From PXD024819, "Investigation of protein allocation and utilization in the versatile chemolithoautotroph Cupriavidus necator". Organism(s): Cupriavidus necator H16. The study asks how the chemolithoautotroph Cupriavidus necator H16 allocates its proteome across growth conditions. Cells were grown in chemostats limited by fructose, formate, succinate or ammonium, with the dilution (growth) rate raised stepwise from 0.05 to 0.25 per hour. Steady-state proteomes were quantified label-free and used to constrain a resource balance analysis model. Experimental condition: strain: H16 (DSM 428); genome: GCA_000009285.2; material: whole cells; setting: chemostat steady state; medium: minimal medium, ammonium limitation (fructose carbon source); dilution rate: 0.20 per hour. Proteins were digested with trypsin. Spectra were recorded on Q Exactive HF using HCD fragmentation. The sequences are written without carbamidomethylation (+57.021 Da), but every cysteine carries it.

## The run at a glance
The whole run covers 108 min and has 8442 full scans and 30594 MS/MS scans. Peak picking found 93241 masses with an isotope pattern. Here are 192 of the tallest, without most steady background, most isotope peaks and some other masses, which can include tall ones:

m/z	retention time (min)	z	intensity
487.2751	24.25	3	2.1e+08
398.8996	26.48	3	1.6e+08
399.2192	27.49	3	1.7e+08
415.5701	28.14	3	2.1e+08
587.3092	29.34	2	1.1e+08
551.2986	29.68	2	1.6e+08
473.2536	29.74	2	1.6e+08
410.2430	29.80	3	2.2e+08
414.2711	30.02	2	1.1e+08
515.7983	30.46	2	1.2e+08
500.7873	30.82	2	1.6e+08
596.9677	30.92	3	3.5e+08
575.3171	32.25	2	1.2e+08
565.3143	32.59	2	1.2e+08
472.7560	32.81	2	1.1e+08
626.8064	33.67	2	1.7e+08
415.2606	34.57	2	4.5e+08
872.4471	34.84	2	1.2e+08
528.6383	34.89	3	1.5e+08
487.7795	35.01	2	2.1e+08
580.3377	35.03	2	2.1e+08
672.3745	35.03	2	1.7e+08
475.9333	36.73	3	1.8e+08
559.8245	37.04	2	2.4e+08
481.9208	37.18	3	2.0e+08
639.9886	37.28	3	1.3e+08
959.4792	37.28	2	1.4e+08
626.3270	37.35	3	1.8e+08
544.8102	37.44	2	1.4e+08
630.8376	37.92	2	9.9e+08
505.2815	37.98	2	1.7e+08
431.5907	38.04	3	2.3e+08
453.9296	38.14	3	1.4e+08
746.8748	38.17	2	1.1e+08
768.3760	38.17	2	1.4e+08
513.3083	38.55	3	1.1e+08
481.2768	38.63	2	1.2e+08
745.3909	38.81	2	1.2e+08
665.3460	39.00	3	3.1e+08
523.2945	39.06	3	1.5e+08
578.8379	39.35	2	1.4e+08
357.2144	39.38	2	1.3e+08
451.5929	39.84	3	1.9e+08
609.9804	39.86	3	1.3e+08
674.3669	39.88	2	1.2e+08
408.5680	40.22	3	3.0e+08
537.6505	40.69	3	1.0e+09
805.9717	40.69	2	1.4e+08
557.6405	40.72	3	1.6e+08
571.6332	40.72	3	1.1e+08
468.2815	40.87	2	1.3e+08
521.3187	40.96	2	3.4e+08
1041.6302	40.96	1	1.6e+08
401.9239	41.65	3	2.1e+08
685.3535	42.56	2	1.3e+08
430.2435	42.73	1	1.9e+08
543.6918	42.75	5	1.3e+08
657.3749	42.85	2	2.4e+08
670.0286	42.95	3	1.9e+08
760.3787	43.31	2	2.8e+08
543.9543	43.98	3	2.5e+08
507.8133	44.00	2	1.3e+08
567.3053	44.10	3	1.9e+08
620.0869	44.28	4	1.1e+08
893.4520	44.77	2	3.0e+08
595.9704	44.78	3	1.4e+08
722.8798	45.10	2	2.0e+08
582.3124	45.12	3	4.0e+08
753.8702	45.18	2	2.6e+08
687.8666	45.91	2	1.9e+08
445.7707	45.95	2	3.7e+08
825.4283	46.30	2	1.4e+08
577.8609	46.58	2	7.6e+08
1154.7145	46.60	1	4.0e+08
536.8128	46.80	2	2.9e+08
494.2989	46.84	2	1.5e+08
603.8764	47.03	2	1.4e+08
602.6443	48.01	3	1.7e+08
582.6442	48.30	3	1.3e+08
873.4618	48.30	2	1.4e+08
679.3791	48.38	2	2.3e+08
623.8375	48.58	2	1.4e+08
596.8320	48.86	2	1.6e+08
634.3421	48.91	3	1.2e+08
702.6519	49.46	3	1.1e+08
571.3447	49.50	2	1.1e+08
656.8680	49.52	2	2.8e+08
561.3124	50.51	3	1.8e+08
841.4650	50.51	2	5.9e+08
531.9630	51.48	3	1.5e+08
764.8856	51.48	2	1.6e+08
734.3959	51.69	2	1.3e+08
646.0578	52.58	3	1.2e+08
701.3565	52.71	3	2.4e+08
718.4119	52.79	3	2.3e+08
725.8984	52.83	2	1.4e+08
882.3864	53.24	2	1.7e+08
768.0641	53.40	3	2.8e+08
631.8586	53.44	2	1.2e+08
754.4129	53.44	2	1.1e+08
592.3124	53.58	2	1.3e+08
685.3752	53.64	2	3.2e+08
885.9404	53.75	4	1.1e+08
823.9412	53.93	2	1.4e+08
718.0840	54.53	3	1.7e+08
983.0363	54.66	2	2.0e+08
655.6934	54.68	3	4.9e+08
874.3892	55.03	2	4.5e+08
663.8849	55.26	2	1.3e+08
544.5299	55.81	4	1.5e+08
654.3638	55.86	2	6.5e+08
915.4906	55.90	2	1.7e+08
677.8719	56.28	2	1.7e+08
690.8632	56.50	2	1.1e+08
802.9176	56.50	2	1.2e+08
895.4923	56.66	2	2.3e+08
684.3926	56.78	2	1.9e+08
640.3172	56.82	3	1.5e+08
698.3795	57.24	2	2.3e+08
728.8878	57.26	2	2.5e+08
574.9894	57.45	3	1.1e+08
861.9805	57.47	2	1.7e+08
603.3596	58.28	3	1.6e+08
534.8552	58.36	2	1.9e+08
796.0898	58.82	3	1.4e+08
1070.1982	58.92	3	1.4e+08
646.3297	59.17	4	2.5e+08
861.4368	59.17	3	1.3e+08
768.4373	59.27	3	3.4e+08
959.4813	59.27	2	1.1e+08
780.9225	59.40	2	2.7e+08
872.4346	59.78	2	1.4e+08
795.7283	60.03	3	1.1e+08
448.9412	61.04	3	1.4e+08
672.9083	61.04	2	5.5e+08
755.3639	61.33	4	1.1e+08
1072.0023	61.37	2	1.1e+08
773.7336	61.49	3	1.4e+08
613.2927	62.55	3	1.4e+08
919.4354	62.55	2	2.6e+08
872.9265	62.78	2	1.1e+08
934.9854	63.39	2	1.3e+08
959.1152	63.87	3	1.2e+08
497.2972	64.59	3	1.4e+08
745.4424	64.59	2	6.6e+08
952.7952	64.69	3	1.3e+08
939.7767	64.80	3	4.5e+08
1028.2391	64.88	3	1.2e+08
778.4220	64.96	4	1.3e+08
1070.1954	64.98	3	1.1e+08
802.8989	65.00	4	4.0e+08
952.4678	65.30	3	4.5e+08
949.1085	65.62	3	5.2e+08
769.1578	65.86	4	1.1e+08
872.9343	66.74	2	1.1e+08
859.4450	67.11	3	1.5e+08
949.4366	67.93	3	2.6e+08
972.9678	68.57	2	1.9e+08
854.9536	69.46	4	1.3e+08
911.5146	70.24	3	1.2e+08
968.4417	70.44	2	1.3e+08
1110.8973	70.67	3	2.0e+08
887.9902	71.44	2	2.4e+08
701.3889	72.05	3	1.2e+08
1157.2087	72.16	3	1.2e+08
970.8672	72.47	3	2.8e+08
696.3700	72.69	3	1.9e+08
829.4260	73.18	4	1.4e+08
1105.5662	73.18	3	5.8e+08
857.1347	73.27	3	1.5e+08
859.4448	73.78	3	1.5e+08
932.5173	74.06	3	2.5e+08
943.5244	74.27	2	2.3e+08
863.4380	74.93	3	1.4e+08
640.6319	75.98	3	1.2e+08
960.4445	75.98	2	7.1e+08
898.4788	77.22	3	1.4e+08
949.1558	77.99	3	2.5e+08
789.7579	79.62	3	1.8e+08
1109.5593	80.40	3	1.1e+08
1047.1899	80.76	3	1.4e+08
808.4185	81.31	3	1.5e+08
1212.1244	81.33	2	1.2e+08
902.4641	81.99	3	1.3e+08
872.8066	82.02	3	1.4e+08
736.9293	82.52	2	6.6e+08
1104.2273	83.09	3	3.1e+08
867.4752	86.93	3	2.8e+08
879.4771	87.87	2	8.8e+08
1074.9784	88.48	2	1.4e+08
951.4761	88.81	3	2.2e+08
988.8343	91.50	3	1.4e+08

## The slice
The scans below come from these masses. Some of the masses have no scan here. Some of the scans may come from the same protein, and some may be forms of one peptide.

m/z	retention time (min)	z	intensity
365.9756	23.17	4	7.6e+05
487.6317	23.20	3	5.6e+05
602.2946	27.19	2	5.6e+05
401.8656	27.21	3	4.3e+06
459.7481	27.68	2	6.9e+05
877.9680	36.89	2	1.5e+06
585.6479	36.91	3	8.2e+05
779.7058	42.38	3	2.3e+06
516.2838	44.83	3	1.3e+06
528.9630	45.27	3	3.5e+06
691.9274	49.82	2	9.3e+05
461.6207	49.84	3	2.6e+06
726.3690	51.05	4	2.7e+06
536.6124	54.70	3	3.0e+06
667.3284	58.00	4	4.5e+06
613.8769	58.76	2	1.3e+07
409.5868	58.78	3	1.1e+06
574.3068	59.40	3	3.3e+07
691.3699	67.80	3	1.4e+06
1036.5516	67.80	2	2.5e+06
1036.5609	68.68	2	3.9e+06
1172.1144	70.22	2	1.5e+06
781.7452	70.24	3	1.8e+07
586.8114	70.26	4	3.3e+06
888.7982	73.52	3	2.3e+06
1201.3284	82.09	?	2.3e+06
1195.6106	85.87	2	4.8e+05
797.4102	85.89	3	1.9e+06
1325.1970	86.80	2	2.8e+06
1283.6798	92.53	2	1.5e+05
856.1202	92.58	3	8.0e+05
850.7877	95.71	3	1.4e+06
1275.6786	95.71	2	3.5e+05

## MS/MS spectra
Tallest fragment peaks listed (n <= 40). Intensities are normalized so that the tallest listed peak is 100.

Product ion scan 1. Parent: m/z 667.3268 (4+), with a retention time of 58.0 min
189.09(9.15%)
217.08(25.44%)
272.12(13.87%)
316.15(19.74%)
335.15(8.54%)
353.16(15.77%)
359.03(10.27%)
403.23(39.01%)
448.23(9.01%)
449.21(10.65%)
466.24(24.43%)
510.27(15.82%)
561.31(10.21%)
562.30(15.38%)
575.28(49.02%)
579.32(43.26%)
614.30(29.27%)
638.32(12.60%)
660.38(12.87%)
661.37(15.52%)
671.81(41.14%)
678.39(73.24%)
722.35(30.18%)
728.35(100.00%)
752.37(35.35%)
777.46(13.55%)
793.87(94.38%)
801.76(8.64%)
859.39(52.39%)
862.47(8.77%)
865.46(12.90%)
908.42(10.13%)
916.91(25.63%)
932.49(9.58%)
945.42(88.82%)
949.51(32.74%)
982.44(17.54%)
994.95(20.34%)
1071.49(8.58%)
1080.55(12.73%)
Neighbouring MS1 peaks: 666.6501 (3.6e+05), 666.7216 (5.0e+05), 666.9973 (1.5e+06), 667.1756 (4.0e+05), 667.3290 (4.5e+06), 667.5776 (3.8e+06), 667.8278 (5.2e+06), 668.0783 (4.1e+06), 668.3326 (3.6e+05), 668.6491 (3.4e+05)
Assigned peaks:
- 272.12: int. VGD
- 335.15: b3-H2O
- 353.16: b3
- 403.23: y3
- 448.23: b4-H2O
- 449.21: b4-NH3
- 466.24: b4
- 561.31: b5-H2O
- 562.30: b5-NH3
- 575.28: y5
- 579.32: b5
- 614.30: y9²⁺
- 660.38: b6-H2O
- 661.37: b6-NH3
- 671.81: y10²⁺
- 678.39: b6
- 722.35: y6
- 728.35: y11²⁺
- 777.46: b7
- 793.87: y12²⁺
- 859.39: y13²⁺
- 908.42: y7
- 916.91: y14²⁺
- 932.49: b9-NH3
- 945.42: y15²⁺
- 949.51: b9
- 994.95: y16²⁺
- 1071.49: y8
- 1080.55: b10
Assignment: QSHILVVGDMMLDRYWFGDVER
Conf.: confident, 99%

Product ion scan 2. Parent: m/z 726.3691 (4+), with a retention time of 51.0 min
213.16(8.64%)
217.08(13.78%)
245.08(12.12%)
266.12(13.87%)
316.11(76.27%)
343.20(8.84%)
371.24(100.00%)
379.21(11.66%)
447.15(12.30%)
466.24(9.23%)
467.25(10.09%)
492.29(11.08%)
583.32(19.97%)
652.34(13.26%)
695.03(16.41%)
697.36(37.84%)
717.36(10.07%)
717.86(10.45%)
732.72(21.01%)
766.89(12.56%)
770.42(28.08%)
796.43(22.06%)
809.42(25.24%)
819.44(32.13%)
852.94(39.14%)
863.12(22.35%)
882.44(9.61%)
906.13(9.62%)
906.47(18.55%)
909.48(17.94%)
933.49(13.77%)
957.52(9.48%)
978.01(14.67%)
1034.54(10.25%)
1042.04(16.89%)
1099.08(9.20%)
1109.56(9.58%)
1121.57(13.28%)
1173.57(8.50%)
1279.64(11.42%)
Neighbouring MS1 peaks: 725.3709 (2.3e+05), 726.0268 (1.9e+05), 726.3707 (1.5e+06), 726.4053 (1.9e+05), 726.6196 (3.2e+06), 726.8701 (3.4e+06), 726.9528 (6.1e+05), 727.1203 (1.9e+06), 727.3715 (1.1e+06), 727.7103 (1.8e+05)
Assigned peaks:
- 266.12: int. GAH
- 316.11: b3
- 371.24: y3
- 379.21: int. IGAH
- 447.15: b4
- 467.25: y8²⁺
- 583.32: y5
- 652.34: y18³⁺
- 695.03: y20³⁺
- 697.36: y6
- 732.72: y21³⁺
- 770.42: y22³⁺
- 796.43: y7
- 809.42: y15²⁺
- 819.44: y23³⁺
- 852.94: y16²⁺
- 863.12: y24³⁺
- 882.44: b17-H2O²⁺
- 906.13: y25³⁺
- 906.47: y25³⁺ iso1
- 909.48: y17²⁺
- 933.49: y8
- 978.01: y18²⁺
- 1034.54: y9
- 1042.04: y20²⁺
- 1121.57: y10
- 1279.64: y12
Assignment: DAEMFLIGAHISPLQSASTHVNPDPVR
Conf.: confident, 99%

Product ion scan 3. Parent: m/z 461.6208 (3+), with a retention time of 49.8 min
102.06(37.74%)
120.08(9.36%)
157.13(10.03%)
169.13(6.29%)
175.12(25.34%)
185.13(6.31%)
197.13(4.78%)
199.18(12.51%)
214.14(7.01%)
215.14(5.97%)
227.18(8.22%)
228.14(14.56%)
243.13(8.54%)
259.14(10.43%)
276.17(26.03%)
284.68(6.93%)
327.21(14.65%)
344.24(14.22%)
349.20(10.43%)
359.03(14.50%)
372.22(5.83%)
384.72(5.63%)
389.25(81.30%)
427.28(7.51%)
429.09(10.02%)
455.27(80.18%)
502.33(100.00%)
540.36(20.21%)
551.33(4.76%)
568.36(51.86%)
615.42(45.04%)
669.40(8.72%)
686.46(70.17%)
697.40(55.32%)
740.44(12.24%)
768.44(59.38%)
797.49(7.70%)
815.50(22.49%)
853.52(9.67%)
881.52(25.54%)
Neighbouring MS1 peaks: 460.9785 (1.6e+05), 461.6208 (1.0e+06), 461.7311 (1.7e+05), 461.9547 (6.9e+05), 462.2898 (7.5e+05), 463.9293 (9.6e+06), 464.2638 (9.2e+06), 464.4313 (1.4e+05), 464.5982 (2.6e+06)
Assigned peaks:
- 102.06: imm. E
- 157.13: int. AL-CO
- 175.12: y1
- 185.13: int. AL
- 197.13: int. LT-H2O
- 199.18: int. LL-CO
- 215.14: int. LT
- 227.18: int. LL
- 228.14: b4²⁺
- 243.13: int. LE
- 259.14: y2-NH3
- 276.17: y2
- 284.68: b5²⁺
- 327.21: b3
- 349.20: b6²⁺
- 372.22: y3-NH3
- 384.72: b7²⁺
- 389.25: y3
- 427.28: a4
- 455.27: b4
- 502.33: y4
- 540.36: a5
- 551.33: b5-NH3
- 568.36: b5
- 615.42: y5
- 669.40: a6
- 686.46: y6
- 697.40: b6
- 740.44: a7
- 768.44: b7
- 797.49: y7-H2O
- 815.50: y7
- 853.52: a8
- 881.52: b8
Assignment: RGLQLEALLLTR
Conf.: confident, 99%

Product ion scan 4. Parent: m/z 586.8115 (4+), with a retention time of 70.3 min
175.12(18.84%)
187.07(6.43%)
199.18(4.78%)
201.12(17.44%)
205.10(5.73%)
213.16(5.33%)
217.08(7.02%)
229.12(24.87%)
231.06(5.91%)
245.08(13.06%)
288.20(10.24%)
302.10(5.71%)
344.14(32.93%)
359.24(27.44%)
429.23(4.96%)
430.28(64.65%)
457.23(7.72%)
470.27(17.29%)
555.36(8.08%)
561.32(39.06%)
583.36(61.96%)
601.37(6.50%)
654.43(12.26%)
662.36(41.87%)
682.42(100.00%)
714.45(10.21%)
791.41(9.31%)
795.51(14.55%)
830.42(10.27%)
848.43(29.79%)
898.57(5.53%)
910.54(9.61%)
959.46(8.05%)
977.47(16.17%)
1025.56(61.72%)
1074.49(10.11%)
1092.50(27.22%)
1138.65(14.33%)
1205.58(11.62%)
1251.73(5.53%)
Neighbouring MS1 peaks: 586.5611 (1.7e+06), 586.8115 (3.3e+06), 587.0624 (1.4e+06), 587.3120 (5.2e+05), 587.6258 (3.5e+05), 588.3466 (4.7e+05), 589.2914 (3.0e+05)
Assigned peaks:
- 175.12: y1
- 187.07: int. EG
- 201.12: int. LD-CO
- 213.16: int. VL
- 217.08: int. DE-CO
- 229.12: int. LD
- 231.06: int. DD
- 245.08: int. DE
- 288.20: y2
- 302.10: int. DEG
- 344.14: int. LDD
- 359.24: y3
- 430.28: y4
- 457.23: int. LDDI
- 470.27: b4
- 555.36: a5
- 561.32: y5
- 583.36: b5
- 654.43: a6
- 662.36: y6
- 682.42: b6
- 791.41: y7
- 795.51: b7
- 830.42: y8-H2O
- 848.43: y8
- 910.54: b8
- 959.46: y9-H2O
- 977.47: y9
- 1025.56: b9
- 1074.49: y10-H2O
- 1092.50: y10
- 1138.65: b10
- 1205.58: y11
- 1251.73: b11
Assignment: DRVVLVLDDILDEGETMAAIR via the M+1 peak
Conf.: confident, 99%

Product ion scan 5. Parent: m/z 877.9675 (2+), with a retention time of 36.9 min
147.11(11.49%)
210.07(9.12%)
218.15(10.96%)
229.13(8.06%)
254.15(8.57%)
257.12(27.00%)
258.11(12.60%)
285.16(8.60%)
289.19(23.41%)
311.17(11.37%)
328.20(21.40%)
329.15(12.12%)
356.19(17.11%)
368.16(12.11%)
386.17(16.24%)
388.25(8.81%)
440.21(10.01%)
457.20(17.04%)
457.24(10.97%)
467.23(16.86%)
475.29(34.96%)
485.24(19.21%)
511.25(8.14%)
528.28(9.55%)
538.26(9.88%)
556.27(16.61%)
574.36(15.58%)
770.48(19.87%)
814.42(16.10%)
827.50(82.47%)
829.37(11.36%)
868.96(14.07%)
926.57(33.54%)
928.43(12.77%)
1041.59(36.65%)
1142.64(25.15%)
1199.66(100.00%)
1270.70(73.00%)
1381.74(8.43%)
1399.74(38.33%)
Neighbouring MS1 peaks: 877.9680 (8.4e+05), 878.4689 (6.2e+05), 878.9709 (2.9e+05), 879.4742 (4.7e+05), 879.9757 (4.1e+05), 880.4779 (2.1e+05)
Assigned peaks:
- 147.11: y1
- 218.15: y2
- 254.15: int. VGP
- 257.12: int. GAGA
- 258.11: int. GAE
- 285.16: b4
- 289.19: y3
- 328.20: a5
- 329.15: int. AGAE
- 356.19: b5
- 388.25: y4
- 457.24: a6
- 467.23: b6-H2O
- 475.29: y5
- 485.24: b6
- 528.28: a7
- 538.26: b7-H2O
- 556.27: b7
- 574.36: y6
- 770.48: y8
- 827.50: y9
- 829.37: b10
- 868.96: parent-H2O²⁺
- 926.57: y10
- 928.43: b11
- 1041.59: y11
- 1142.64: y12
- 1199.66: y13
- 1270.70: y14
- 1381.74: y15-H2O
- 1399.74: y15
Assignment: VGAGAEAGTDVGPVVSVAAK
Conf.: confident, 99%

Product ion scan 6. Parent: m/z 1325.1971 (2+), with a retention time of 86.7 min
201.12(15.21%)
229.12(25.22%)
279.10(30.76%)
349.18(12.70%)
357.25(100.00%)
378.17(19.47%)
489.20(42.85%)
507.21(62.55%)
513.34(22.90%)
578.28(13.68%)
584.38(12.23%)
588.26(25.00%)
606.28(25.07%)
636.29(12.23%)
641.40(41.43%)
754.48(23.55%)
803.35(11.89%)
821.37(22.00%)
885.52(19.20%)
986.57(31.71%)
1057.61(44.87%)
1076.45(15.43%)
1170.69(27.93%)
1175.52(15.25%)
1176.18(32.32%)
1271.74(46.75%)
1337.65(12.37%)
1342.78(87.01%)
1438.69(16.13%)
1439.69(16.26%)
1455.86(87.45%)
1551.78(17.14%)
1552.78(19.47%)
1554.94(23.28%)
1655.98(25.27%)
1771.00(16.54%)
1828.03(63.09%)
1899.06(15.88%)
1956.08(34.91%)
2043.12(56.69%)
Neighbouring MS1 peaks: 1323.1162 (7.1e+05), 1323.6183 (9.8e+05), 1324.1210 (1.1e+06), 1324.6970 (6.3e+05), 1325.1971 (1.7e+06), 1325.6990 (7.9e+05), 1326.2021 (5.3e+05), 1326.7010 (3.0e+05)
Assigned peaks:
- 201.12: a2
- 229.12: b2
- 279.10: int. YD
- 357.25: y3
- 378.17: int. VYD
- 489.20: b4-H2O
- 507.21: b4
- 513.34: y5
- 578.28: a5
- 584.38: y6
- 588.26: b5-H2O
- 606.28: b5
- 641.40: y7
- 754.48: y8
- 803.35: b8-H2O
- 821.37: b8
- 885.52: y9
- 986.57: y10
- 1057.61: y11
- 1076.45: b11-H2O
- 1170.69: y12
- 1175.52: b12-H2O
- 1271.74: y13
- 1342.78: y14
- 1455.86: y15
- 1554.94: y16
- 1655.98: y17
- 1771.00: y18
- 1828.03: y19
- 1899.06: y20
- 1956.08: y21
- 2043.12: y22
Assignment: EVYDVSGAGDTVIATLATMLGAGVPLK via the M+1 peak
Conf.: confident, 99%

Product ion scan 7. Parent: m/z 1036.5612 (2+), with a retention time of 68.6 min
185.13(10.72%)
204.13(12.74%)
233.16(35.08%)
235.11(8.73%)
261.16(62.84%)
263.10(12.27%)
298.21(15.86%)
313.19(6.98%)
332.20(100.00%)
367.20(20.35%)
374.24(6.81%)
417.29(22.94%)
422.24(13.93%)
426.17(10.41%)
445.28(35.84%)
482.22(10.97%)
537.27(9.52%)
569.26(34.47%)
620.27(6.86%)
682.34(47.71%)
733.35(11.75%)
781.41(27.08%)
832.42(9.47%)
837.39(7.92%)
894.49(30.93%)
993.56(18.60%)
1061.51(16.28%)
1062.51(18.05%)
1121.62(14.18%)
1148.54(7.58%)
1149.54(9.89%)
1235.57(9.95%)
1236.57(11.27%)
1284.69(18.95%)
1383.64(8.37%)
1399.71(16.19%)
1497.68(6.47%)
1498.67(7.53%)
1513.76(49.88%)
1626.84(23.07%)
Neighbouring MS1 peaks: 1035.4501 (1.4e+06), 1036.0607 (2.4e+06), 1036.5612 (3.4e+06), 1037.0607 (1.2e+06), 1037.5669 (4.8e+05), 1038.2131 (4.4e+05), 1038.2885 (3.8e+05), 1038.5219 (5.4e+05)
Assigned peaks:
- 185.13: int. LA
- 204.13: y2
- 233.16: a2
- 261.16: b2
- 298.21: int. LAL
- 332.20: b3
- 367.20: y3
- 417.29: a4
- 445.28: b4
- 482.22: y4
- 569.26: y5
- 682.34: y6
- 781.41: y7
- 894.49: y8
- 993.56: y9
- 1121.62: y10
- 1284.69: y11
- 1399.71: y12
- 1513.76: y13
- 1626.84: y14
Assignment: FLALINDYQVLVLSDYGK via the M+1 peak
Conf.: confident, 99%

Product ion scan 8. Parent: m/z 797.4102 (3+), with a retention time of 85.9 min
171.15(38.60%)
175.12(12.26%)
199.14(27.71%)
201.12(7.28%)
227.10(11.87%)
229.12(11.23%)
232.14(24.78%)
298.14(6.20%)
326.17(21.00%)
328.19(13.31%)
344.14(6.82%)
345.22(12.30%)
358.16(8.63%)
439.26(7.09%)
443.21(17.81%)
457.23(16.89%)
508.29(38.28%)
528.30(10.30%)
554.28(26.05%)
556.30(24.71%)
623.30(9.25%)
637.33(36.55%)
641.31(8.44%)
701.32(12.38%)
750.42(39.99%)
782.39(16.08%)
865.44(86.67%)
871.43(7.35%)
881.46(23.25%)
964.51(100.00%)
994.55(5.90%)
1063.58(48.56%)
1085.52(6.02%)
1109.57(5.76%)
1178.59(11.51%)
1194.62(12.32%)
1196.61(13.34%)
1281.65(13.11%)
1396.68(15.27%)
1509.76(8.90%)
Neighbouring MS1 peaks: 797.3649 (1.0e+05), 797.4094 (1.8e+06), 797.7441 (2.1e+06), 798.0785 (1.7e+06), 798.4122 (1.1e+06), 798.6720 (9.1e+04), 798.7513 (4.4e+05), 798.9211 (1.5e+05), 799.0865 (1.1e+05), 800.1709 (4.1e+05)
Assigned peaks:
- 171.15: a2
- 175.12: y1
- 199.14: b2
- 201.12: int. VE-CO
- 227.10: int. PE
- 229.12: int. VE
- 232.14: y2
- 326.17: int. DLP
- 328.19: b3
- 344.14: int. VED
- 345.22: y3
- 358.16: int. EDL
- 439.26: int. LPEV
- 443.21: b4
- 457.23: int. VEDL
- 508.29: y4
- 528.30: a5
- 554.28: int. PEVLD
- 556.30: b5
- 637.33: y5
- 641.31: int. PEVLDS
- 750.42: y6
- 782.39: b7
- 865.44: y7
- 881.46: b8
- 964.51: y8
- 994.55: b9
- 1063.58: y9
- 1109.57: b10
- 1178.59: b11-H2O
- 1194.62: y10
- 1196.61: b11
- 1281.65: y11
- 1396.68: y12
- 1509.76: y13
Assignment: VVEDLPEVLDSMVVDLEYLGR
Conf.: confident, 99%

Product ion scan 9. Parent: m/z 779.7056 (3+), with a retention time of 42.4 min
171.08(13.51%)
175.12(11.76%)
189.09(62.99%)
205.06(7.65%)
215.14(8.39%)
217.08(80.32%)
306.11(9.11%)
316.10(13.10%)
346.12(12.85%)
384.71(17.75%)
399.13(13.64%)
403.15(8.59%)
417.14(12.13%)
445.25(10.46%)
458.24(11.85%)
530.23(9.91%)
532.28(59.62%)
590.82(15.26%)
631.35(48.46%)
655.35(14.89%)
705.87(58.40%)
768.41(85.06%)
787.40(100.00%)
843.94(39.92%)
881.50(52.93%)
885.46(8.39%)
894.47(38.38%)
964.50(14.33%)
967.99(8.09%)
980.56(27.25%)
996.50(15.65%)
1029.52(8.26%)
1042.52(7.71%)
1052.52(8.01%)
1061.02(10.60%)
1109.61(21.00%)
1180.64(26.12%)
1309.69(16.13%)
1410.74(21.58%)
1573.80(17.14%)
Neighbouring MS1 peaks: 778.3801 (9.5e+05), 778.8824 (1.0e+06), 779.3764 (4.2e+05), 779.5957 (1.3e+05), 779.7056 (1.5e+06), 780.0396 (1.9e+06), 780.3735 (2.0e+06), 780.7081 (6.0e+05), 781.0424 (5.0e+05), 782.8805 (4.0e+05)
Assigned peaks:
- 175.12: y1
- 189.09: a2
- 205.06: int. GM[+15.9949]
- 215.14: int. TL
- 217.08: b2
- 306.11: int. GM[+15.9949]T
- 346.12: b3
- 384.71: y7²⁺
- 403.15: b4
- 445.25: y4
- 532.28: y5
- 590.82: y11²⁺
- 631.35: y6
- 655.35: y12²⁺
- 705.87: y13²⁺
- 768.41: y7
- 787.40: y14²⁺
- 843.94: y15²⁺
- 881.50: y8
- 885.46: y16-H2O²⁺
- 894.47: y16²⁺
- 964.50: y18-CH4SO²⁺
- 967.99: y17²⁺
- 980.56: y9
- 996.50: y18²⁺
- 1061.02: y19²⁺
- 1109.61: y10
- 1180.64: y11
- 1309.69: y12
- 1410.74: y13
- 1573.80: y14
Assignment: SEEGM[+15.9949]TLYTEAEVLHVSAQAR
Conf.: confident, 99%

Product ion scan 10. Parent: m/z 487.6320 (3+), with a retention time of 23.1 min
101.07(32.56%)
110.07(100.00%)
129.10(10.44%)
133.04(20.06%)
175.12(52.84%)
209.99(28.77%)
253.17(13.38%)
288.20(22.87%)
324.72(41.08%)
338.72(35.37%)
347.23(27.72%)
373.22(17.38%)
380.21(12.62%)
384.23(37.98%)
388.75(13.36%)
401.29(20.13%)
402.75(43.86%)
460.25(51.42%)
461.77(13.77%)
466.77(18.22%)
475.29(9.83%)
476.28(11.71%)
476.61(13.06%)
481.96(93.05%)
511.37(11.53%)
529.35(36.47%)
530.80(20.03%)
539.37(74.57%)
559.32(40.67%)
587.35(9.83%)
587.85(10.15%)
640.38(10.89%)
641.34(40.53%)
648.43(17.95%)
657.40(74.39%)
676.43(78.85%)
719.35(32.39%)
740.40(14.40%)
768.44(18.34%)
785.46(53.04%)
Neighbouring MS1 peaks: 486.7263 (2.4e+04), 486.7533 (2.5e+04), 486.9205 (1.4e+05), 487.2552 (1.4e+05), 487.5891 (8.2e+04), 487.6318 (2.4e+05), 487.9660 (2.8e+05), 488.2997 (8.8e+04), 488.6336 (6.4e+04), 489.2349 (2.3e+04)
Assigned peaks:
- 101.07: imm. Q
- 110.07: imm. H
- 175.12: y1
- 253.17: b2-NH3
- 288.20: y2
- 338.72: b6²⁺
- 401.29: y3
- 402.75: b7²⁺
- 461.77: y7²⁺
- 466.77: b8²⁺
- 481.96: parent-NH3³⁺
- 511.37: a5
- 529.35: y4
- 530.80: b9²⁺
- 539.37: b5
- 587.35: b10²⁺
- 587.85: b10²⁺ iso1
- 640.38: y5-NH3
- 648.43: a6
- 657.40: y5
- 676.43: b6
- 768.44: y6-NH3
- 785.46: y6
Assignment: LRVVAHQQQLLR
Conf.: confident, 99%

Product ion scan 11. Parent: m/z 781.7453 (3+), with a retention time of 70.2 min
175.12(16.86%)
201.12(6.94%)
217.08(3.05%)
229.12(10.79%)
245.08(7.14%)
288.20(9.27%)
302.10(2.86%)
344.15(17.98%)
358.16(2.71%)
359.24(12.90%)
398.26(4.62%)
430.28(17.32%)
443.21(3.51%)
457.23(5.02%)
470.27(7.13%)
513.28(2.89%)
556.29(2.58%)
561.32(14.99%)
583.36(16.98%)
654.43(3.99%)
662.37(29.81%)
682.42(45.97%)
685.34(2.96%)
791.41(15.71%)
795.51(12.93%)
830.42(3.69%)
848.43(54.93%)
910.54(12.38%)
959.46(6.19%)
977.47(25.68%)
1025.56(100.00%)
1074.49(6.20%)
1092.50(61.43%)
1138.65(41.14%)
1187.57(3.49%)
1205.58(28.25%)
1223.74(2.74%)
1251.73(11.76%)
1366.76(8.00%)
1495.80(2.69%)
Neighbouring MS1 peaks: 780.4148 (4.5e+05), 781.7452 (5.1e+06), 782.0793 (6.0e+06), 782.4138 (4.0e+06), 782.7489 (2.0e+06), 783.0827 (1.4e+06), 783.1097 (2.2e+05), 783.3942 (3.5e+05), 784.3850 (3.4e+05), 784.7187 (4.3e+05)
Assigned peaks:
- 175.12: y1
- 201.12: int. LD-CO
- 217.08: int. DE-CO
- 229.12: int. LD
- 245.08: int. DE
- 288.20: y2
- 302.10: int. DEG
- 344.15: int. LDD
- 358.16: int. LDE
- 359.24: y3
- 398.26: b7²⁺
- 430.28: y4
- 443.21: int. VLDD
- 457.23: int. LDDI
- 470.27: b4
- 513.28: b9²⁺
- 561.32: y5
- 583.36: b5
- 654.43: a6
- 662.37: y6
- 682.42: b6
- 791.41: y7
- 795.51: b7
- 830.42: y8-H2O
- 848.43: y8
- 910.54: b8
- 959.46: y9-H2O
- 977.47: y9
- 1025.56: b9
- 1074.49: y10-H2O
- 1092.50: y10
- 1138.65: b10
- 1187.57: y11-H2O
- 1205.58: y11
- 1223.74: a11
- 1251.73: b11
- 1366.76: b12
- 1495.80: b13
Assignment: DRVVLVLDDILDEGETMAAIR
Conf.: confident, 99%

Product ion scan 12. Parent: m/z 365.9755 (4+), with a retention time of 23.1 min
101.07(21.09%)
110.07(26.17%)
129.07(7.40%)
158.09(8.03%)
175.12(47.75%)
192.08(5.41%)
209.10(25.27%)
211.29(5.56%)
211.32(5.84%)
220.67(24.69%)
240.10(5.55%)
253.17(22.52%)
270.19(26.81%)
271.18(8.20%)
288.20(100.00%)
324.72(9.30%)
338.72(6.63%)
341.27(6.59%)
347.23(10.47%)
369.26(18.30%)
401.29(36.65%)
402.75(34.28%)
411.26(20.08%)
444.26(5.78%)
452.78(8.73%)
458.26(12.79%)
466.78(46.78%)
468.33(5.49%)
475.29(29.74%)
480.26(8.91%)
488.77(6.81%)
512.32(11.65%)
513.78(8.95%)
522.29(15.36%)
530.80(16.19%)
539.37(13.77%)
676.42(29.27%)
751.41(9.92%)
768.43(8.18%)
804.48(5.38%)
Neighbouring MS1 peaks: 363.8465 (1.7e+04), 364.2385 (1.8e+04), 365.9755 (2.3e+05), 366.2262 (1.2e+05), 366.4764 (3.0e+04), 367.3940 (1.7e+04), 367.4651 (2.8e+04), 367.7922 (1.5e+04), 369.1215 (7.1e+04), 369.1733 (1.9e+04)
Same neutral mass as scan 10, at another charge and at about the same time. The peaks in common include that scan's b6, b6²⁺, b7²⁺, b8²⁺, b9²⁺, y1, y2 and y3.
Assigned peaks:
- 101.07: imm. Q
- 110.07: imm. H
- 158.09: y1-NH3
- 175.12: y1
- 209.10: int. AH
- 253.17: b2-NH3
- 270.19: b2
- 271.18: y2-NH3
- 288.20: y2
- 338.72: b6²⁺
- 341.27: a3
- 369.26: b3
- 401.29: y3
- 402.75: b7²⁺
- 458.26: b8-NH3²⁺
- 466.78: b8²⁺
- 468.33: b4
- 488.77: y8-NH3²⁺
- 512.32: y4-NH3
- 522.29: b9-NH3²⁺
- 530.80: b9²⁺
- 539.37: b5
- 676.42: b6
- 768.43: y6-NH3
- 804.48: b7
Assignment: LRVVAHQQQLLR
Conf.: confident, 99%

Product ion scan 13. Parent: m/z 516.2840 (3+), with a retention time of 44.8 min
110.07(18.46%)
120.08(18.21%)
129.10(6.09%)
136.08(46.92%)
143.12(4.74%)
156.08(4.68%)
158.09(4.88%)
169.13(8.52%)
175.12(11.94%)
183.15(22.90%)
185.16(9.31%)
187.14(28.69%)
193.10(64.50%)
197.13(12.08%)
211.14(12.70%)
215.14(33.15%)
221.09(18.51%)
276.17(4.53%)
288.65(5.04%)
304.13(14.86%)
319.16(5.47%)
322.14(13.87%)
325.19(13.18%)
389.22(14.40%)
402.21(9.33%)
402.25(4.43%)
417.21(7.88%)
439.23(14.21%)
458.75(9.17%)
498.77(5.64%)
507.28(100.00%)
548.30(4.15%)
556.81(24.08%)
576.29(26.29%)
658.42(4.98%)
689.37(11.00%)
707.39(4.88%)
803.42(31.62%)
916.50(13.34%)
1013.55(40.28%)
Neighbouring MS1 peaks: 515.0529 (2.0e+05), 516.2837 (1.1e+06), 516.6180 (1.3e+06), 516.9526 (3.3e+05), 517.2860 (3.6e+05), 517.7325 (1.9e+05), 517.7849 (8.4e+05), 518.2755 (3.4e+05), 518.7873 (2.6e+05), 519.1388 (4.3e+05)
Assigned peaks:
- 110.07: imm. H
- 136.08: imm. Y
- 158.09: y1-NH3
- 169.13: int. VP-CO
- 175.12: y1
- 183.15: int. PL-CO
- 187.14: int. TL-CO
- 193.10: a2
- 197.13: int. VP
- 211.14: int. PL
- 215.14: int. TL
- 221.09: b2
- 276.17: y2
- 288.65: y4²⁺
- 304.13: b3-H2O
- 322.14: b3
- 325.19: int. PLN
- 402.21: y6²⁺
- 417.21: b4-H2O
- 439.23: y3
- 458.75: y7²⁺
- 498.77: y8-NH3²⁺
- 507.28: y8²⁺
- 548.30: y9-NH3²⁺
- 556.81: y9²⁺
- 576.29: y4
- 689.37: y5
- 803.42: y6
- 916.50: y7
- 1013.55: y8
Assignment: GYTLVPLNLHYTR
Conf.: confident, 99%

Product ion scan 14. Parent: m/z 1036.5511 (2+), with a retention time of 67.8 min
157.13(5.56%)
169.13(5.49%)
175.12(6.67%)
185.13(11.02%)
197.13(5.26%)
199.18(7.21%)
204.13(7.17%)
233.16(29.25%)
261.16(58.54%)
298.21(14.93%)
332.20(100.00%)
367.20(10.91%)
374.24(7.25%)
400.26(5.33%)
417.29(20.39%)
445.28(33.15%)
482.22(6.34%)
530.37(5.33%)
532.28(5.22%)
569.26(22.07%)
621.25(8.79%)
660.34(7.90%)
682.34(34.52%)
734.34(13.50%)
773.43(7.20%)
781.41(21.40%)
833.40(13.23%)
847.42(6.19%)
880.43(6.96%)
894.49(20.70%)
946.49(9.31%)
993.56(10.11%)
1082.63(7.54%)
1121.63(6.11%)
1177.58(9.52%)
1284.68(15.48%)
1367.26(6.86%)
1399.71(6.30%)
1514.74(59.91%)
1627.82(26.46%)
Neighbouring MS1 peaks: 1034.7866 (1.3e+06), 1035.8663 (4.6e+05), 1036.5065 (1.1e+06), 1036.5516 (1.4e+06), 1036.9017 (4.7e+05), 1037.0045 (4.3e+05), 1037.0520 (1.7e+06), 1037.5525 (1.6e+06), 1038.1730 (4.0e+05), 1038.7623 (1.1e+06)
Assigned peaks:
- 157.13: int. LA-CO
- 185.13: int. LA
- 204.13: y2
- 233.16: a2
- 261.16: b2
- 298.21: int. LAL
- 332.20: b3
- 367.20: y3
- 417.29: a4
- 445.28: b4
- 482.22: y4
- 569.26: y5
- 682.34: y6
- 781.41: y7
- 894.49: y8
- 993.56: y9
- 1121.63: y10
- 1284.68: y11
- 1399.71: y12
- 1514.74: y13
- 1627.82: y14
Assignment: FLALIN[+0.9840]DYQVLVLSDYGK
Conf.: confident, 99%

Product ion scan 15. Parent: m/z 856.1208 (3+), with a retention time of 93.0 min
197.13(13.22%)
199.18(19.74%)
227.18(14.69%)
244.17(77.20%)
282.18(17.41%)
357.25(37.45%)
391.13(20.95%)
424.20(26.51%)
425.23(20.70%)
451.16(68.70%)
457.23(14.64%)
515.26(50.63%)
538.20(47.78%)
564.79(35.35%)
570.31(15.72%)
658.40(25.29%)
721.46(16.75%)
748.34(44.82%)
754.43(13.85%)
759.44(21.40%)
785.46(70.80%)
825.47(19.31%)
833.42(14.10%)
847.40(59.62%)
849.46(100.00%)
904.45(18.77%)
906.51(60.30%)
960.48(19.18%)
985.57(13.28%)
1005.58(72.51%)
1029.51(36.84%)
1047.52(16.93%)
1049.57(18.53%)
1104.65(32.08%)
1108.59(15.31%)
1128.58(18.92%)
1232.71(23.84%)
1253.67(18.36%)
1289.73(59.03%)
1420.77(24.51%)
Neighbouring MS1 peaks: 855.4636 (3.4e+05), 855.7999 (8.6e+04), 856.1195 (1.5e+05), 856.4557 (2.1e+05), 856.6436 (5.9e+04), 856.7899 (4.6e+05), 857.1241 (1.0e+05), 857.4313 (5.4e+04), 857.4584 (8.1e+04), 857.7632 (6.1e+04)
Assigned peaks:
- 199.18: int. LL-CO
- 227.18: int. LL
- 244.17: y2
- 357.25: y3
- 391.13: b4
- 538.20: b5
- 658.40: y6
- 748.34: b7
- 759.44: y7
- 847.40: b8
- 906.51: y8
- 960.48: b9
- 1005.58: y9
- 1029.51: b10-H2O
- 1047.52: b10
- 1104.65: y10
- 1128.58: b11-H2O
- 1232.71: y12
- 1289.73: y13
- 1420.77: y14
Assignment: M[+15.9949]GDAFPLVLSVMGGAVVFTGMLLPK
Conf.: confident, 99%

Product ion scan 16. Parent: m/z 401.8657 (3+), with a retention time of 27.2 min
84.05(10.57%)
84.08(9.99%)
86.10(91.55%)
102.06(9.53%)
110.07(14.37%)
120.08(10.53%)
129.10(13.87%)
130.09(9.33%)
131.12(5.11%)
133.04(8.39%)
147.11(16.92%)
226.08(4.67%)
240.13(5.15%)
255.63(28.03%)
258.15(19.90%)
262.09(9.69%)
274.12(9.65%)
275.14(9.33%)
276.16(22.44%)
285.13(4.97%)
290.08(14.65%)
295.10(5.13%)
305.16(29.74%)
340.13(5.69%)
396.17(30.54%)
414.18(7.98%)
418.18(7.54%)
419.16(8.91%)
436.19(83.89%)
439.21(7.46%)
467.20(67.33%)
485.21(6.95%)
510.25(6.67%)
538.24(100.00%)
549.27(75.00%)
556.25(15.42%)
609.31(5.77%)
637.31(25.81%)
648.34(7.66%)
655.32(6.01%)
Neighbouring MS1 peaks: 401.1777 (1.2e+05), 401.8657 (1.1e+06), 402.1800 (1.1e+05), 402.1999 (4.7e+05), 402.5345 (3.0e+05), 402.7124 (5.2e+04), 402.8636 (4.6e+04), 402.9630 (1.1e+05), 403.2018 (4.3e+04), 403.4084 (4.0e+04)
Assigned peaks:
- 84.05: imm. E-H2O
- 84.08: imm. K-NH3
- 86.10: imm. L/I
- 102.06: a1
- 110.07: imm. H
- 120.08: imm. F
- 129.10: y1-H2O
- 130.09: y1-NH3
- 133.04: imm. C(cam)
- 147.11: y1
- 258.15: y2-H2O
- 262.09: int. CE-CO
- 274.12: int. LC
- 275.14: y4²⁺
- 276.16: y2
- 285.13: int. FH
- 290.08: int. CE
- 396.17: b3-H2O
- 414.18: b3
- 418.18: y3-H2O
- 419.16: y3-NH3
- 436.19: y3
- 467.20: b4-H2O
- 485.21: b4
- 538.24: b5-H2O
- 549.27: y4
- 556.25: b5
- 637.31: b6-H2O
- 648.34: y5
- 655.32: b6
Assignment: EFHAAVLCEK
Conf.: confident, 99%

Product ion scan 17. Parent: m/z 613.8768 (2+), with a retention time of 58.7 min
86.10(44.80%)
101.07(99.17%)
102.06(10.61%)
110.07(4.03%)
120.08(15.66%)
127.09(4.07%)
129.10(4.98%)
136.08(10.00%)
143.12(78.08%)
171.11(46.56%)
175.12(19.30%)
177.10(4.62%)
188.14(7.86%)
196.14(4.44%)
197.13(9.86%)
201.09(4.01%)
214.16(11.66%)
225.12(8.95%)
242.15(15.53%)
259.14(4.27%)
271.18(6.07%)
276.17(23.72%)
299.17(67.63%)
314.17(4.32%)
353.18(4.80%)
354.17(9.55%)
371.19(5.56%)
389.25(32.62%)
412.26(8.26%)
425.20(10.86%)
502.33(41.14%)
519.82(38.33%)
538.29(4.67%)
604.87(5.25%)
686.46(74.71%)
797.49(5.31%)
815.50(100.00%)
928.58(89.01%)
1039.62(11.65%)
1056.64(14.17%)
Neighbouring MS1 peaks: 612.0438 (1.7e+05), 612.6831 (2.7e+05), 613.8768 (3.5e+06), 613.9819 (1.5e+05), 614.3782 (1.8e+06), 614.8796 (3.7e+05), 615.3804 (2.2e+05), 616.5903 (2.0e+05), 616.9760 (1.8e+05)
Compared with scan 3, the neutral mass is about 156.10 Da lighter. Recurring here: that scan's y1, y2, y3, y4, y6 and y7. Shifted by that mass: that scan's b3 to 171.11 (b2 here), b4 to 299.17 (b3 here), b5 to 412.26 (b4 here).
Assigned peaks:
- 86.10: imm. L/I
- 101.07: imm. Q
- 102.06: imm. E
- 143.12: a2
- 171.11: b2
- 175.12: y1
- 201.09: int. EA
- 214.16: int. LQ-CO
- 242.15: int. LQ
- 259.14: y2-NH3
- 271.18: a3
- 276.17: y2
- 299.17: b3
- 314.17: int. LEA
- 353.18: int. QLE-H2O
- 371.19: int. QLE
- 389.25: y3
- 412.26: b4
- 502.33: y4
- 519.82: y9-H2O²⁺
- 604.87: parent-H2O²⁺
- 686.46: y6
- 797.49: y7-H2O
- 815.50: y7
- 928.58: y8
- 1039.62: y9-NH3
- 1056.64: y9
Assignment: GLQLEALLLTR
Conf.: confident, 99%

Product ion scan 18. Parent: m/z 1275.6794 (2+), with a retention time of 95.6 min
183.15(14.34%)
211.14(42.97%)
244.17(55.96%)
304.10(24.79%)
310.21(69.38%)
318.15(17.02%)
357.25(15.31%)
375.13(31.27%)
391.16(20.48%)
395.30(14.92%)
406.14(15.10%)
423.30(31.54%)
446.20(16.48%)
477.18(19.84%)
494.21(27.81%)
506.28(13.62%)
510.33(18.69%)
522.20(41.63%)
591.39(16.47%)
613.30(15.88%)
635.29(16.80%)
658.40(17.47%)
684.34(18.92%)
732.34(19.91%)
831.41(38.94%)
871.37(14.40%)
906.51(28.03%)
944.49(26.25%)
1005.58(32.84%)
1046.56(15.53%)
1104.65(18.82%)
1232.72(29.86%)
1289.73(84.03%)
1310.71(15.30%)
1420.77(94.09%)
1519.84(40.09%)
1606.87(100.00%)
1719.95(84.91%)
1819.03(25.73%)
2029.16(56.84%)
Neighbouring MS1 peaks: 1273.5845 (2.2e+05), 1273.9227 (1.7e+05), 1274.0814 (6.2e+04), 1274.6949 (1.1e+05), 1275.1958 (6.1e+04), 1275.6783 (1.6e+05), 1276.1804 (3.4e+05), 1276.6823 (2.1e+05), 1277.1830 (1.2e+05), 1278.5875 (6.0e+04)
Relative to scan 15, the neutral mass is about 16.00 Da lighter. Shared peaks include scan 15's y3, y6, y8, y9, y10, y12, y13 and y14. Shifted by that mass: scan 15's b4 to 375.13, b5 to 522.20, b7 to 732.34, b8 to 831.41, b9 to 944.49.
Assigned peaks:
- 183.15: int. PL-CO
- 211.14: int. PL
- 244.17: y2
- 304.10: b3
- 310.21: int. PLV
- 318.15: int. SVM
- 357.25: y3
- 375.13: b4
- 391.16: int. GDAF
- 423.30: int. PLVL
- 494.21: a5
- 510.33: int. PLVLS
- 522.20: b5
- 658.40: y6
- 732.34: b7
- 831.41: b8
- 906.51: y8
- 944.49: b9
- 1005.58: y9
- 1104.65: y10
- 1232.72: y12
- 1289.73: y13
- 1420.77: y14
- 1519.84: y15
- 1606.87: y16
- 1719.95: y17
- 1819.03: y18
- 2029.16: y20
Assignment: MGDAFPLVLSVMGGAVVFTGMLLPK
Conf.: confident, 99%

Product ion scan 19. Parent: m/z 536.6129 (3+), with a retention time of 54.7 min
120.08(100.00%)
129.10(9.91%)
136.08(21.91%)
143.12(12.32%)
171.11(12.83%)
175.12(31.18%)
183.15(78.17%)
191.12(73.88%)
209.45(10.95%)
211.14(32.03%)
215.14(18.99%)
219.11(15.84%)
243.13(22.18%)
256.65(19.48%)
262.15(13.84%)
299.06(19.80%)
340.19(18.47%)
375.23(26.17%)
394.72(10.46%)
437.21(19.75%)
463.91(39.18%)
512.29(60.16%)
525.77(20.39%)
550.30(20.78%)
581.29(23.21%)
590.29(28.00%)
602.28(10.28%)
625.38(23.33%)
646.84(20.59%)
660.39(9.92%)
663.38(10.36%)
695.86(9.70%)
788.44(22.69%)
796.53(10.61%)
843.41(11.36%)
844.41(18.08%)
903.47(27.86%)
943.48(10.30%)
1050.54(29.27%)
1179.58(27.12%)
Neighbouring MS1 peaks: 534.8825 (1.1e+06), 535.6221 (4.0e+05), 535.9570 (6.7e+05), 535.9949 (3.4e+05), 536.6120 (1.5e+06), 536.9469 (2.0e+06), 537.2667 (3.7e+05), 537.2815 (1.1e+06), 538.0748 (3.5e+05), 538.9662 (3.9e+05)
Assigned peaks:
- 120.08: imm. F
- 136.08: imm. Y
- 175.12: y1
- 183.15: int. PL-CO
- 191.12: a2
- 211.14: int. PL
- 215.14: int. LE-CO
- 219.11: b2
- 243.13: int. LE
- 256.65: y4²⁺
- 262.15: y2
- 340.19: int. PLE
- 375.23: y3
- 394.72: y6²⁺
- 463.91: y11³⁺
- 512.29: y4
- 525.77: y8²⁺
- 581.29: y9-H2O²⁺
- 590.29: y9²⁺
- 602.28: int. PLEFD
- 625.38: y5
- 646.84: y10²⁺
- 788.44: y6
- 903.47: y7
- 1050.54: y8
- 1179.58: y9
Assignment: AFPLEFDYIHLSR
Conf.: confident, 99%

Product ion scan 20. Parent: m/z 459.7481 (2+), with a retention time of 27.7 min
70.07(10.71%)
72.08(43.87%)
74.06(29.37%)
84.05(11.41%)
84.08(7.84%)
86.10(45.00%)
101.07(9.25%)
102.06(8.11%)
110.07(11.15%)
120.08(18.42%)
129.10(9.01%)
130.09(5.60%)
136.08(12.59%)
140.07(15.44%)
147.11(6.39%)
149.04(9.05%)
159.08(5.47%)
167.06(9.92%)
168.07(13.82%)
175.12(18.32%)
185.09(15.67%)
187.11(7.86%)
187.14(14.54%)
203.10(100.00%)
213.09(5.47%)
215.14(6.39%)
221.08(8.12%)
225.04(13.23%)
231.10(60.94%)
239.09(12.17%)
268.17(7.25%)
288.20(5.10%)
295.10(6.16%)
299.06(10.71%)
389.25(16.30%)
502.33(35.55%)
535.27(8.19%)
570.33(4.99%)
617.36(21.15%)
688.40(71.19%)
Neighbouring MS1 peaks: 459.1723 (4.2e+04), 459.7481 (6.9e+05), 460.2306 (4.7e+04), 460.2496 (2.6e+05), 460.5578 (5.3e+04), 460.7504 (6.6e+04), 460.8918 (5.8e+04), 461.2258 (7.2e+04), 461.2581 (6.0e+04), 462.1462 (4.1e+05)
Assigned peaks:
- 74.06: a1
- 84.05: imm. E-H2O
- 86.10: imm. L/I
- 102.06: imm. E
- 175.12: y1
- 187.14: int. LT-CO
- 203.10: a2
- 213.09: b2-H2O
- 215.14: int. LT
- 231.10: b2
- 288.20: y2
- 389.25: y3
- 502.33: y4
- 617.36: y5
- 688.40: y6
Assignment: TEADLTIR
Conf.: confident, 99%

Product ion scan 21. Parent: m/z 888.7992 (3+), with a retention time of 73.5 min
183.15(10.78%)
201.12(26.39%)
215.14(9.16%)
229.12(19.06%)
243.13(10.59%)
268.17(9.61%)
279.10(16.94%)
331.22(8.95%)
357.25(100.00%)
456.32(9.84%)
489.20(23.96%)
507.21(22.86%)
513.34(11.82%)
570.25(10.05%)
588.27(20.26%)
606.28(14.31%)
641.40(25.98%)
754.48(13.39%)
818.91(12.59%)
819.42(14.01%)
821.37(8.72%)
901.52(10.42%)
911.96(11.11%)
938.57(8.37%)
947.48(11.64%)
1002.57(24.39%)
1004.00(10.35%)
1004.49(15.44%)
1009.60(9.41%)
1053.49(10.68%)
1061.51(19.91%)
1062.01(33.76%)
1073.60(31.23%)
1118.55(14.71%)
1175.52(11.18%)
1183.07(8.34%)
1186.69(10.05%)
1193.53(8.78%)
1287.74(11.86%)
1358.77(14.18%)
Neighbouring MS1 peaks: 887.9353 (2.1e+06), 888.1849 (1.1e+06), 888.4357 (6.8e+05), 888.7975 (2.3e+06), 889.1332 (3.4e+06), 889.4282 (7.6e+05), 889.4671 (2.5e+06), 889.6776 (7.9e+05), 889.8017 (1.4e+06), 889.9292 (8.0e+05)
Assigned peaks:
- 201.12: a2
- 215.14: int. TL
- 229.12: b2
- 279.10: int. YD
- 357.25: y3
- 456.32: y4
- 489.20: b4-H2O
- 507.21: b4
- 513.34: y5
- 588.27: b5-H2O
- 606.28: b5
- 641.40: y7
- 754.48: y8
- 821.37: b8
- 901.52: y9
- 938.57: y10-CH4SO
- 1002.57: y10
- 1009.60: y11-CH4SO
- 1073.60: y11
- 1175.52: b12-H2O
- 1186.69: y12
- 1193.53: b12
- 1287.74: y13
- 1358.77: y14
Assignment: EVYDVSGAGDTVIATLATM[+15.9949]LGAGVPLK
Conf.: confident, 99%

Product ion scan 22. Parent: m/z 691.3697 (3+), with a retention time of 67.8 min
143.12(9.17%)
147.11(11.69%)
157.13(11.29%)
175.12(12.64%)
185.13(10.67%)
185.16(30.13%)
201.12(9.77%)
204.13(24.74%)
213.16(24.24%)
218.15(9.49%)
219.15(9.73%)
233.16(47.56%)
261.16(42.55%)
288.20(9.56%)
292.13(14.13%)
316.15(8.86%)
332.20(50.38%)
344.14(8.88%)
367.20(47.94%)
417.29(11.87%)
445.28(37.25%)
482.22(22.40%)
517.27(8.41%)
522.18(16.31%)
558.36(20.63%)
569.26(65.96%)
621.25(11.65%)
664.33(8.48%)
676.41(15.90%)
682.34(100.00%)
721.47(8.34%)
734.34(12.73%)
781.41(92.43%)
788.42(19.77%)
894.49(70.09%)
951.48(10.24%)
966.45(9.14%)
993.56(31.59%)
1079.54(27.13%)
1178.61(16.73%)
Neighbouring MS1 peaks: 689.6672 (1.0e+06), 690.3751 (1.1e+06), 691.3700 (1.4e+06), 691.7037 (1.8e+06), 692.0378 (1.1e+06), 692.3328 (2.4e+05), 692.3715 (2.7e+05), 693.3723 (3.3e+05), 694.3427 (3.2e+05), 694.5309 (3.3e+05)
The same neutral mass as scan 14, at another charge and at about the same time. Shared peaks include that scan's y2, y3, y4, y5, y6, y7, y8 and y9.
Assigned peaks:
- 147.11: y1
- 157.13: int. LA-CO
- 185.13: int. LA
- 185.16: int. VL-CO
- 201.12: int. LS
- 204.13: y2
- 213.16: int. VL
- 233.16: a2
- 261.16: b2
- 292.13: int. YQ
- 316.15: int. LSD
- 332.20: b3
- 344.14: int. IN[+0.9840]D
- 367.20: y3
- 417.29: a4
- 445.28: b4
- 482.22: y4
- 522.18: int. N[+0.9840]DYQ
- 558.36: b5
- 569.26: y5
- 664.33: y6-H2O
- 682.34: y6
- 781.41: y7
- 788.42: b7
- 894.49: y8
- 951.48: b8
- 993.56: y9
- 1079.54: b9
- 1178.61: b10
Assignment: FLALIN[+0.9840]DYQVLVLSDYGK
Conf.: fairly confident, 95%

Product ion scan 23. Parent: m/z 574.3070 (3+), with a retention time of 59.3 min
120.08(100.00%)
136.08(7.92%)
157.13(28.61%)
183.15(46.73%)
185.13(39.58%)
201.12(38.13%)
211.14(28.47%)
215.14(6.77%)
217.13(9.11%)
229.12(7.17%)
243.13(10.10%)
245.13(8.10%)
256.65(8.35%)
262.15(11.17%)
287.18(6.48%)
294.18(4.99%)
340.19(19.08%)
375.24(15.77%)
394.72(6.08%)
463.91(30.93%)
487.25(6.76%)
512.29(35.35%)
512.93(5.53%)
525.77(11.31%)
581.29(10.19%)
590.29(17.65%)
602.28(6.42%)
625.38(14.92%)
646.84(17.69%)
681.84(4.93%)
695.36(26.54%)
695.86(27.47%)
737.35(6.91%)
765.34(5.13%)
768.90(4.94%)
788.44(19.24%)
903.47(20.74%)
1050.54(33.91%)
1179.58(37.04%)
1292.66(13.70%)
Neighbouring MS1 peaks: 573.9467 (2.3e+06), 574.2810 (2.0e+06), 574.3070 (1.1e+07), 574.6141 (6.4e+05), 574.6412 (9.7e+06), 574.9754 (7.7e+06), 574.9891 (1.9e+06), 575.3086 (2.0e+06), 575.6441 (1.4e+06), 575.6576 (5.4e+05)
Against scan 19, this peptide measures about 113.08 Da heavier. Shared peaks include that scan's y6²⁺, y7, y8, y8²⁺, y9, y9²⁺, y10²⁺ and y11³⁺.
Assigned peaks:
- 120.08: imm. F
- 136.08: imm. Y
- 157.13: a2
- 183.15: int. PL-CO
- 185.13: b2
- 201.12: int. LS
- 211.14: int. PL
- 215.14: int. LE-CO
- 217.13: int. FP-CO
- 243.13: int. LE
- 245.13: int. FP
- 256.65: y4²⁺
- 262.15: y2
- 340.19: int. PLE
- 375.24: y3
- 394.72: y6²⁺
- 463.91: y11³⁺
- 487.25: int. FPLE
- 512.29: y4
- 512.93: y12³⁺
- 525.77: y8²⁺
- 581.29: y9-H2O²⁺
- 590.29: y9²⁺
- 602.28: int. PLEFD
- 625.38: y5
- 646.84: y10²⁺
- 695.36: y11²⁺
- 695.86: y11²⁺ iso1
- 765.34: int. PLEFDY
- 768.90: y12²⁺
- 788.44: y6
- 903.47: y7
- 1050.54: y8
- 1179.58: y9
- 1292.66: y10
Assignment: LAFPLEFDYIHLSR
Conf.: confident, 99%

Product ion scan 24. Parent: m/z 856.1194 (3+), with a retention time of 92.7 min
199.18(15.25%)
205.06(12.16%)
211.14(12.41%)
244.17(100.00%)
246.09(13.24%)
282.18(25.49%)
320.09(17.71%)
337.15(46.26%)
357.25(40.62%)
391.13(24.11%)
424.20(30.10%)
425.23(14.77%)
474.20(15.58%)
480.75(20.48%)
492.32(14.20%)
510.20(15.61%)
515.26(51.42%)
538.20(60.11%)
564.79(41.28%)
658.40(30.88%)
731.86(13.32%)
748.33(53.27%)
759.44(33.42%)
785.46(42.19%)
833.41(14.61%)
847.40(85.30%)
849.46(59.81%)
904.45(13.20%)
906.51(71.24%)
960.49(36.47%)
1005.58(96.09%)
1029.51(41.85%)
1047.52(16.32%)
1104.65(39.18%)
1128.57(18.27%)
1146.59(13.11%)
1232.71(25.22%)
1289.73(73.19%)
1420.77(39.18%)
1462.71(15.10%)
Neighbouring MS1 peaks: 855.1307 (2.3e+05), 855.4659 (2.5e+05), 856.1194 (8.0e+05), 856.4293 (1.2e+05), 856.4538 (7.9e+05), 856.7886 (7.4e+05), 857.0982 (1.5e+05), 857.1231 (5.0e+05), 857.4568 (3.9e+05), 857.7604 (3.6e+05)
The same precursor as scan 15 and at about the same time. Shared peaks include that scan's y6, y7, y8, y9, y10, y12, y13 and y14.
Assigned peaks:
- 205.06: b2
- 211.14: int. PL
- 244.17: y2
- 246.09: int. MGG
- 320.09: b3
- 357.25: y3
- 391.13: b4
- 474.20: b5-CH4SO
- 510.20: a5
- 538.20: b5
- 658.40: y6
- 748.33: b7
- 759.44: y7
- 847.40: b8
- 906.51: y8
- 960.49: b9
- 1005.58: y9
- 1029.51: b10-H2O
- 1047.52: b10
- 1104.65: y10
- 1128.57: b11-H2O
- 1146.59: b11
- 1232.71: y12
- 1289.73: y13
- 1420.77: y14
- 1462.71: b15
Assignment: M[+15.9949]GDAFPLVLSVMGGAVVFTGMLLPK
Conf.: confident, 99%

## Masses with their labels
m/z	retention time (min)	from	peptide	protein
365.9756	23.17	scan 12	LRVVAHQQQLLR	hldA
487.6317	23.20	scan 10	LRVVAHQQQLLR	hldA
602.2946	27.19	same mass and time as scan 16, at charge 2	EFHAAVLCEK	hprT
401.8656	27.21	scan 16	EFHAAVLCEK	hprT
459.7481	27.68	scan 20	TEADLTIR	hldA
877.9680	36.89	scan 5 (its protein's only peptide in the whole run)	VGAGAEAGTDVGPVVSVAAK	mmsA3 (rests on one peptide)
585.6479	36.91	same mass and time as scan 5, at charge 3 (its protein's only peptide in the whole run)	VGAGAEAGTDVGPVVSVAAK	mmsA3 (rests on one peptide)
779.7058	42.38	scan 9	SEEGM[+15.9949]TLYTEAEVLHVSAQAR	hldA
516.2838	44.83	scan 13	GYTLVPLNLHYTR	smpB
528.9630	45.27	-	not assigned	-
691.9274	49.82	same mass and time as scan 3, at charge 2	RGLQLEALLLTR	hldA
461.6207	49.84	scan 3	RGLQLEALLLTR	hldA
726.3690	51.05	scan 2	DAEMFLIGAHISPLQSASTHVNPDPVR	smpB
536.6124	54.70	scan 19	AFPLEFDYIHLSR	hprT
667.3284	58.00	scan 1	QSHILVVGDMMLDRYWFGDVER	hldA
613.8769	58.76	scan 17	GLQLEALLLTR	hldA
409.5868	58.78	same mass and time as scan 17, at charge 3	GLQLEALLLTR	hldA
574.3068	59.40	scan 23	LAFPLEFDYIHLSR	hprT
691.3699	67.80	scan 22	FLALIN[+0.9840]DYQVLVLSDYGK	hldA
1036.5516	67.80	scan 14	FLALIN[+0.9840]DYQVLVLSDYGK	hldA
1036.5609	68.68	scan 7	FLALINDYQVLVLSDYGK via the M+1 peak	hldA
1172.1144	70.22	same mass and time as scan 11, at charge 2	DRVVLVLDDILDEGETMAAIR	hprT
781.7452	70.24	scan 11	DRVVLVLDDILDEGETMAAIR	hprT
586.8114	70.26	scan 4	DRVVLVLDDILDEGETMAAIR via the M+1 peak	hprT
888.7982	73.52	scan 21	EVYDVSGAGDTVIATLATM[+15.9949]LGAGVPLK	hldA
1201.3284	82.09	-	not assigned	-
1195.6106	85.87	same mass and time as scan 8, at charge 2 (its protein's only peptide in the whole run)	VVEDLPEVLDSMVVDLEYLGR	Acetoacetate--CoA ligase (Q0K7T4) (rests on one peptide)
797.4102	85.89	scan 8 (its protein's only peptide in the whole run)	VVEDLPEVLDSMVVDLEYLGR	Acetoacetate--CoA ligase (Q0K7T4) (rests on one peptide)
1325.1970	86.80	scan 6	EVYDVSGAGDTVIATLATMLGAGVPLK via the M+1 peak	hldA
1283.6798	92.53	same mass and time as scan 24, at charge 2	M[+15.9949]GDAFPLVLSVMGGAVVFTGMLLPK	hprT
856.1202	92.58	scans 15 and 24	M[+15.9949]GDAFPLVLSVMGGAVVFTGMLLPK	hprT
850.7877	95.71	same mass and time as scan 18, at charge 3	MGDAFPLVLSVMGGAVVFTGMLLPK	hprT
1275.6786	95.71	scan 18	MGDAFPLVLSVMGGAVVFTGMLLPK	hprT

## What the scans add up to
- Scans 1, 3, 6, 7, 9, 10, 12, 14, 17, 20, 21 and 22: 8 peptides of D-beta-D-heptose 7-phophosphate kinase (hldA, Q0KDH1). These scans cover residues 13-34, 110-121, 140-157, 211-218 and 224-283 of its 315 residues.
- Scans 2 and 13: 2 peptides of SsrA-binding protein (smpB, Q0KA36). These scans cover residues 49-75 and 97-109 of its 150 residues.
- Scans 4, 11, 15, 16, 18, 19, 23 and 24: 5 peptides of Hypoxanthine-guanine phosphoribosyltransferase (hprT, Q0K6Q4). These scans cover residues 38-76, 98-118 and 128-137 of its 180 residues.